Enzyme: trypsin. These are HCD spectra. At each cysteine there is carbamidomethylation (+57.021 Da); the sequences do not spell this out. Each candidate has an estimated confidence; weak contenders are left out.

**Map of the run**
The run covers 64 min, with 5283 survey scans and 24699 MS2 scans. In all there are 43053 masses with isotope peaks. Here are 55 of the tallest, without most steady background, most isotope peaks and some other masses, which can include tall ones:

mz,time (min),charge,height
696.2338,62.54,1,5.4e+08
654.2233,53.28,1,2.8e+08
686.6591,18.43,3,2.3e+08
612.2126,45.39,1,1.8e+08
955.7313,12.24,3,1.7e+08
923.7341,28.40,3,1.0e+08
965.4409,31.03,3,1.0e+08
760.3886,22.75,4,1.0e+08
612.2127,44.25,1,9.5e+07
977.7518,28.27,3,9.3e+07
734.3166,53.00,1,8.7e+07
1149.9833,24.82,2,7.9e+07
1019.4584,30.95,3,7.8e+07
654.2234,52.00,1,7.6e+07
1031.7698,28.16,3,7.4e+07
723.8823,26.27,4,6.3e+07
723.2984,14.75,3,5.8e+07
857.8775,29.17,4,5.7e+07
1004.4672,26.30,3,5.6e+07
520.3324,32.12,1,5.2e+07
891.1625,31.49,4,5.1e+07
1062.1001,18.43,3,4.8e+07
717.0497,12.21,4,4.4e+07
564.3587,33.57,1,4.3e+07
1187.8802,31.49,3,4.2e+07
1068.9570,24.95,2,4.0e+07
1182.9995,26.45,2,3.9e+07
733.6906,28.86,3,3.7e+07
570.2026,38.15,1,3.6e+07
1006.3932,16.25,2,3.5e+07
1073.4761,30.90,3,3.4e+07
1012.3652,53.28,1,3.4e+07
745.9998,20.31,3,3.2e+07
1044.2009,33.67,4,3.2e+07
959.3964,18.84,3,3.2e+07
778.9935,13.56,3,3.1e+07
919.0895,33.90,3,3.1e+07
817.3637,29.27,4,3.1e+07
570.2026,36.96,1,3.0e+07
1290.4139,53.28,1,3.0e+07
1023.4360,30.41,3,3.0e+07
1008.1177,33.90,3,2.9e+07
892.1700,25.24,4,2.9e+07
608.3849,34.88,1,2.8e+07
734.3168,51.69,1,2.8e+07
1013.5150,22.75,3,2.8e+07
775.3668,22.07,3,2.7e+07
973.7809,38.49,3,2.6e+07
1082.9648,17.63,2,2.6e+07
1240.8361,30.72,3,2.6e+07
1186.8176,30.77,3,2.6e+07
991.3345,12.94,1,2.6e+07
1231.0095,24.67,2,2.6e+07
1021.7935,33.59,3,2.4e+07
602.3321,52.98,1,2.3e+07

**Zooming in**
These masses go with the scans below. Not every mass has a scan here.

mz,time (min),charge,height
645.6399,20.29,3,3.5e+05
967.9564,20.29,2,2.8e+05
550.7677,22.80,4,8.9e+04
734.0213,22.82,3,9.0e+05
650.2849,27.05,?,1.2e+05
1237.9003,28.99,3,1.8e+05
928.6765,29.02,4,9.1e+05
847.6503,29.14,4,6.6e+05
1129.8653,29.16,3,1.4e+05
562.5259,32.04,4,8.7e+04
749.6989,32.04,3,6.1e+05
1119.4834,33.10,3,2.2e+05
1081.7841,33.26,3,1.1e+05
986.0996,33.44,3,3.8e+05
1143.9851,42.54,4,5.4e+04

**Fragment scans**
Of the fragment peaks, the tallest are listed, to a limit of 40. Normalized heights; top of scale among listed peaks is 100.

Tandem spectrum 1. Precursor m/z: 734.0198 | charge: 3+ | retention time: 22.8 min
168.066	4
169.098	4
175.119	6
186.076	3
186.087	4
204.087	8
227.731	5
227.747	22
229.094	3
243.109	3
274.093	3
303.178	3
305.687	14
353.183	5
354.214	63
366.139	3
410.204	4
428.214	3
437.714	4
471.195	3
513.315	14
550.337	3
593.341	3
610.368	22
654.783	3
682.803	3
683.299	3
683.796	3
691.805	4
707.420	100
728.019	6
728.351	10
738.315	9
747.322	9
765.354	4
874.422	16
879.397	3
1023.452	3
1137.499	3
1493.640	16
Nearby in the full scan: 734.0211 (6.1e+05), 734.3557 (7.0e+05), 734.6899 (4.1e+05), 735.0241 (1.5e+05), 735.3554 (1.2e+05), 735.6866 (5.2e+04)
Match: PAPSGPGGGSGGGSGGGGGGQPPPLQR
How sure: good, 90%
Marked peaks:
| m/z | ion |
|---|---|
| 175.12 | y1 |
| 303.18 | y2 |
| 513.32 | y4 |
| 610.37 | y5 |
| 305.69 | y5²⁺ |
| 707.42 | y6 |
| 354.21 | y6²⁺ |
| 169.10 | b2 |
| 353.18 | b4 |
| 410.20 | b5 |
| 765.35 | b10 |
| 879.40 | b12 |
| 1023.45 | b14 |
| 1137.50 | b16 |
| 1493.64 | b21 |
| 593.34 | y5-NH3 |
| 728.02 | prec-H2O³⁺ |
| 728.35 | prec-NH3³⁺ |
| 186.09 | int(GQ) |
| 229.09 | int(GGGG) |
| 243.11 | int(GGQ) |

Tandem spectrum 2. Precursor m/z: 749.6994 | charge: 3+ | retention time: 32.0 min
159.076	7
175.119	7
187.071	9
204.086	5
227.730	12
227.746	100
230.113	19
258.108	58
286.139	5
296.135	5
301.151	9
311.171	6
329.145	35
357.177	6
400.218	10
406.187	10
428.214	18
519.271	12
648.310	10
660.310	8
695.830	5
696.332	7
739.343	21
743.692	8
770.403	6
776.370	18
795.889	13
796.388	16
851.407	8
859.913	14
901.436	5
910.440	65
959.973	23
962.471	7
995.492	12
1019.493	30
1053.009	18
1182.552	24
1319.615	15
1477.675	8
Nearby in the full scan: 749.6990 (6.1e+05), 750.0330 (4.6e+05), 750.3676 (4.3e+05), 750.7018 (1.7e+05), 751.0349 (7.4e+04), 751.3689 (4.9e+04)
Match: AADAVTQISAHYGSVQEICAR
How sure: firm, 99%
Marked peaks:
| m/z | ion |
|---|---|
| 175.12 | y1 |
| 406.19 | y3 |
| 519.27 | y4 |
| 648.31 | y5 |
| 776.37 | y6 |
| 962.47 | y8 |
| 1019.49 | y9 |
| 1182.55 | y10 |
| 1319.62 | y11 |
| 660.31 | y11²⁺ |
| 695.83 | y12²⁺ |
| 1477.68 | y13 |
| 739.34 | y13²⁺ |
| 795.89 | y14²⁺ |
| 859.91 | y15²⁺ |
| 910.44 | y16²⁺ |
| 959.97 | y17²⁺ |
| 995.49 | y18²⁺ |
| 1053.01 | y19²⁺ |
| 258.11 | b3 |
| 329.15 | b4 |
| 428.21 | b5 |
| 770.40 | b8 |
| 851.41 | y15-NH3²⁺ |
| 901.44 | y16-H2O²⁺ |
| 230.11 | a3 |
| 301.15 | a4 |
| 400.22 | a5 |
| 743.69 | prec-H2O³⁺ |
| 159.08 | int(SA) |
| 187.07 | int(AD) |
| 286.14 | int(DAV) |
| 296.14 | int(SAH) |
| 357.18 | int(VQE) |
| 696.33 | y12²⁺+i |
| 796.39 | y14²⁺+i |

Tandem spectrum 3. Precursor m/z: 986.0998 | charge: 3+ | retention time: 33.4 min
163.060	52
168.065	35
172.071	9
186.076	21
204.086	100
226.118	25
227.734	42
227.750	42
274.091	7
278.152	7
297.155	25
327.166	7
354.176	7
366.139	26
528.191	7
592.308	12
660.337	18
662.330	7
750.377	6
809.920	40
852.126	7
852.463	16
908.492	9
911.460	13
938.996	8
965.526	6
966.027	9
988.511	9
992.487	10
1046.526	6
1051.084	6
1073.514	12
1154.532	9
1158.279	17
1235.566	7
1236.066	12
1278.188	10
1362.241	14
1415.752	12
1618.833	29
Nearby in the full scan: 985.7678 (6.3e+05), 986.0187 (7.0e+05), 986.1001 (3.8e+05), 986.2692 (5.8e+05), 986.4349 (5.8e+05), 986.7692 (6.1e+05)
Match: LSN[Glycan:HexNAc2Hex7]ITNIGPLDMK
How sure: good, 90%
Marked peaks:
| m/z | ion |
|---|---|
| 278.15 | y2 |
| 660.34 | y6 |
| 988.51 | y9 |
| 297.16 | b3-H2O |
| 168.07 | HexNAc-2H2O |
| 186.08 | HexNAc-H2O |
| 204.09 | HexNAc |
| 366.14 | HexHexNAc |
| 528.19 | Hex2HexNAc |
| 809.92 | Y1²⁺ |
| 911.46 | Y2²⁺ |
| 992.49 | Y3²⁺ |
| 1073.51 | Y4²⁺ |
| 1154.53 | Y5²⁺ |
| 1415.75 | Y0 |
| 1618.83 | Y1 |

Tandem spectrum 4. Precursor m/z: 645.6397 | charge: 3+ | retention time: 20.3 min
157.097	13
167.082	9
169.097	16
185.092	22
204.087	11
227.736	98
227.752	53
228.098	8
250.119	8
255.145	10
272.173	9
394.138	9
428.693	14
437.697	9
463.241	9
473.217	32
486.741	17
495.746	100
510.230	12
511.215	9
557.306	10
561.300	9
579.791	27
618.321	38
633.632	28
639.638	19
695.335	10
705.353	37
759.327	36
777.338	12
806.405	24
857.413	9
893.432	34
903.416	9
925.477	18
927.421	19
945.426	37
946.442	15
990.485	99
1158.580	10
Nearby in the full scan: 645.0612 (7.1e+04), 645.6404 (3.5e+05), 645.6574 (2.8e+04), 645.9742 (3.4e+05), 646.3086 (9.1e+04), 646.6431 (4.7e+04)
Match: QGSSSVSGSPAPSTSGTSTPR
How sure: good, 90%
Marked peaks:
| m/z | ion |
|---|---|
| 272.17 | y2 |
| 561.30 | y5 |
| 618.32 | y6 |
| 705.35 | y7 |
| 806.41 | y8 |
| 893.43 | y9 |
| 990.49 | y10 |
| 495.75 | y10²⁺ |
| 1158.58 | y12 |
| 579.79 | y12²⁺ |
| 695.34 | y15²⁺ |
| 777.34 | b9 |
| 945.43 | b11 |
| 255.15 | y2-NH3 |
| 486.74 | y10-H2O²⁺ |
| 759.33 | b9-H2O |
| 927.42 | b11-H2O |
| 639.64 | prec-H2O³⁺ |
| 157.10 | int(SP-CO) |
| 167.08 | int(SP-H2O) |
| 169.10 | int(PA) |
| 185.09 | int(SP) |

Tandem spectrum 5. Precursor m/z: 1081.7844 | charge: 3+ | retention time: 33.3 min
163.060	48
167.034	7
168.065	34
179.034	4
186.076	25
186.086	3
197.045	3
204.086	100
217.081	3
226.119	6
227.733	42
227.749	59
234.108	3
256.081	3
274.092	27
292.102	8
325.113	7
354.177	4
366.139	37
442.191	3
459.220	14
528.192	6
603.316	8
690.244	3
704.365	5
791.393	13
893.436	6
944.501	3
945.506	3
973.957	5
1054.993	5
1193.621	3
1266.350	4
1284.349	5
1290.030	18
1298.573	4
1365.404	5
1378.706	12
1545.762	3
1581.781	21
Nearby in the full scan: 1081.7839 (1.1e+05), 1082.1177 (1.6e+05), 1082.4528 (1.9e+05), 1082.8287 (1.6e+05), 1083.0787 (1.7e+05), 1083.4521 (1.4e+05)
Match: NATFQITPDMIK, glycosylated (about 1865 Da of glycan, composition uncertain)
How sure: good, 90%
Marked peaks:
| m/z | ion |
|---|---|
| 603.32 | y5 |
| 704.37 | y6 |
| 945.51 | y8 |
| 1193.62 | y10 |
| 186.09 | b2 |
| 168.07 | HexNAc-2H2O |
| 186.08 | HexNAc-H2O |
| 204.09 | HexNAc |
| 366.14 | HexHexNAc |
| 528.19 | Hex2HexNAc |
| 791.39 | Y1²⁺ |
| 973.96 | Y3²⁺ |
| 1054.99 | Y4²⁺ |
| 1378.71 | Y0 |
| 1581.78 | Y1 |

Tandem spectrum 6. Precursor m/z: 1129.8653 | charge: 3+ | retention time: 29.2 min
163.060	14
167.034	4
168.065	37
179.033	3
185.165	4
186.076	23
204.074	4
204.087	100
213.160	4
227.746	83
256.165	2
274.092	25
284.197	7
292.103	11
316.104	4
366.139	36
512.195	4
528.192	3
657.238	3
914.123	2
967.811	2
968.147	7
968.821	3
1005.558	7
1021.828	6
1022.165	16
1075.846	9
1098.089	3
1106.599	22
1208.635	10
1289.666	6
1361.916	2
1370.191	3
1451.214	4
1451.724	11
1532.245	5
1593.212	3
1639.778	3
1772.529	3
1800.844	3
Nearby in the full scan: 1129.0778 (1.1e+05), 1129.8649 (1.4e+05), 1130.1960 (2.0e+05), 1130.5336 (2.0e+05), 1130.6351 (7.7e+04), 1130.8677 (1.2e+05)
Match: no reliable match

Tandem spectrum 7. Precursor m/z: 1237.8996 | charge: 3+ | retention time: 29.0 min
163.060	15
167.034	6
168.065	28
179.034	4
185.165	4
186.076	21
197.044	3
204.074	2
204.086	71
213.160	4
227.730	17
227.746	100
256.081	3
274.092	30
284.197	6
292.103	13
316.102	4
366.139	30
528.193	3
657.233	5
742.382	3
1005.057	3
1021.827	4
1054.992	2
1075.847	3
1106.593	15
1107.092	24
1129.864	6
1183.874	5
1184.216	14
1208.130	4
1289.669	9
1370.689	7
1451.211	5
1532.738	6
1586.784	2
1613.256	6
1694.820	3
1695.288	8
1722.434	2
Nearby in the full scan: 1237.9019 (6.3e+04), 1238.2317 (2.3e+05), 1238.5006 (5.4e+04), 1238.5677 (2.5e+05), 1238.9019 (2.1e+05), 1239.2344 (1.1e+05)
Match: not identified

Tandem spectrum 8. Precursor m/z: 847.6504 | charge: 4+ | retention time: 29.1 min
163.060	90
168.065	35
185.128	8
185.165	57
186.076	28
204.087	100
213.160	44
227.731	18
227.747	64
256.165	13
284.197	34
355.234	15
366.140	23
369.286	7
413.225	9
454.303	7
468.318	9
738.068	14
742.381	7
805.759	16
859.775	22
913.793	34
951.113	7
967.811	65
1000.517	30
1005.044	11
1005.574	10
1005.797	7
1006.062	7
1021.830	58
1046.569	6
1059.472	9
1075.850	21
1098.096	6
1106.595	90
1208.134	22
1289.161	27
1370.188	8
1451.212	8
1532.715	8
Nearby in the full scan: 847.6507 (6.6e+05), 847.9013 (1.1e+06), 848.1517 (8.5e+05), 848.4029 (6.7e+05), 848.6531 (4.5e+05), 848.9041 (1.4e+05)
Match: LVAIAVIDEKN[Glycan:HexNAc2Hex6]TSLEHTR
How sure: good, 90%
Marked peaks:
| m/z | ion |
|---|---|
| 413.23 | y3 |
| 742.38 | y6 |
| 213.16 | b2 |
| 284.20 | b3 |
| 468.32 | b5 |
| 185.17 | a2 |
| 168.07 | HexNAc-2H2O |
| 186.08 | HexNAc-H2O |
| 204.09 | HexNAc |
| 366.14 | HexHexNAc |
| 738.07 | Y1³⁺ |
| 805.76 | Y2³⁺ |
| 859.78 | Y3³⁺ |
| 913.79 | Y4³⁺ |
| 967.81 | Y5³⁺ |
| 1106.60 | Y1²⁺ |
| 1208.13 | Y2²⁺ |
| 1289.16 | Y3²⁺ |
| 1370.19 | Y4²⁺ |
| 1451.21 | Y5²⁺ |
| 185.13 | int(AI) |
| 256.17 | int(AIA) |
| 355.23 | int(VAIA) |

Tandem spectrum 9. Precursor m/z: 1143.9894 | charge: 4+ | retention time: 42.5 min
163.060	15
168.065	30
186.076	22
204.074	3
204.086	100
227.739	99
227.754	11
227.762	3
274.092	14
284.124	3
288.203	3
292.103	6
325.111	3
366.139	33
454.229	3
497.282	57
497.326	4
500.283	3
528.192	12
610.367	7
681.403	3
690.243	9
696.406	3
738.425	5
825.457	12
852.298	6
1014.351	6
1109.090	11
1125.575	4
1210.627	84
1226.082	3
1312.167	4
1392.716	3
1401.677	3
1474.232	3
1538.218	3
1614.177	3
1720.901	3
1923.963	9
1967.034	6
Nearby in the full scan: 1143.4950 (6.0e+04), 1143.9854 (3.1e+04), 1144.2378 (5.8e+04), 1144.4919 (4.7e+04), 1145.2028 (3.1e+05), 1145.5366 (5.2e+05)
Match: no reliable match

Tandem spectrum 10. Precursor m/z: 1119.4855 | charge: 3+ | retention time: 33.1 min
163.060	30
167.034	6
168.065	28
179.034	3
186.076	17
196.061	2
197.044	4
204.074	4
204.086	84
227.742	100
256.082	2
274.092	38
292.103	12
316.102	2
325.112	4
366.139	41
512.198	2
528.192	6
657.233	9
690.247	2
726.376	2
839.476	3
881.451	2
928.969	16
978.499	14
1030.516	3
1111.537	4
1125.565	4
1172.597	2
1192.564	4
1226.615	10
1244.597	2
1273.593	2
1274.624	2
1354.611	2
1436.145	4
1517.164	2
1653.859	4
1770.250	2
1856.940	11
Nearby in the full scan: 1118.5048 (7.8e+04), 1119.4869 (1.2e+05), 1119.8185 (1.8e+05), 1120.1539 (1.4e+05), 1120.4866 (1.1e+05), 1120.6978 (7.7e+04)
Match: LTNVTFPTGQVSSFR with an N-glycan of about 1703 Da, composition not settled
How sure: good, 90%
Marked peaks:
| m/z | ion |
|---|---|
| 881.45 | y8 |
| 978.50 | y9 |
| 1125.57 | y10 |
| 1226.62 | y11 |
| 168.07 | HexNAc-2H2O |
| 186.08 | HexNAc-H2O |
| 204.09 | HexNAc |
| 366.14 | HexHexNAc |
| 528.19 | Hex2HexNAc |
| 928.97 | Y1²⁺ |
| 1030.52 | Y2²⁺ |
| 1111.54 | Y3²⁺ |
| 1192.56 | Y4²⁺ |
| 1273.59 | Y5²⁺ |
| 1653.86 | Y0 |
| 1856.94 | Y1 |

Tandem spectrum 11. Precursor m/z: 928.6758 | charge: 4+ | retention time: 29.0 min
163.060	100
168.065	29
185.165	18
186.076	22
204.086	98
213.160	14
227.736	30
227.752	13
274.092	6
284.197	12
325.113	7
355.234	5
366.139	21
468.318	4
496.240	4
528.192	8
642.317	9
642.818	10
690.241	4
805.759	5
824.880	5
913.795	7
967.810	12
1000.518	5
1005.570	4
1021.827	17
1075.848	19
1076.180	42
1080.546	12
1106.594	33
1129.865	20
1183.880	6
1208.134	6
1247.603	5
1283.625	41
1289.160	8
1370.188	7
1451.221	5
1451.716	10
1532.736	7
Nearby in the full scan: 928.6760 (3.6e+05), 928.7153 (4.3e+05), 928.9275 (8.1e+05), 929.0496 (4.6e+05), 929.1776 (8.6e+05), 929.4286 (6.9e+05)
Match: none found

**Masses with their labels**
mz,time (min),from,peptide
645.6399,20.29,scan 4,QGSSSVSGSPAPSTSGTSTPR
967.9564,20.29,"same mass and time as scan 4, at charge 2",QGSSSVSGSPAPSTSGTSTPR
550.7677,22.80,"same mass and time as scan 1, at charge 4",PAPSGPGGGSGGGSGGGGGGQPPPLQR
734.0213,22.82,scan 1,PAPSGPGGGSGGGSGGGGGGQPPPLQR
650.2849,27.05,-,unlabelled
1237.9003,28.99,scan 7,unlabelled
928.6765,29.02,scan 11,unlabelled
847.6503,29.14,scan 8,LVAIAVIDEKN[Glycan:HexNAc2Hex6]TSLEHTR
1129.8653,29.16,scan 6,unlabelled
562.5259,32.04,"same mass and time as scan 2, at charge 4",AADAVTQISAHYGSVQEICAR
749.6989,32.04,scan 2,AADAVTQISAHYGSVQEICAR
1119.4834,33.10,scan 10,LTNVTFPTGQVSSFR plus an N-glycan near 1703 Da; its composition is open
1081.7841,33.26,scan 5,"NATFQITPDMIK, glycosylated (about 1865 Da of glycan, composition uncertain)"
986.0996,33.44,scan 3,LSN[Glycan:HexNAc2Hex7]ITNIGPLDMK
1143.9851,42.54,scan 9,unlabelled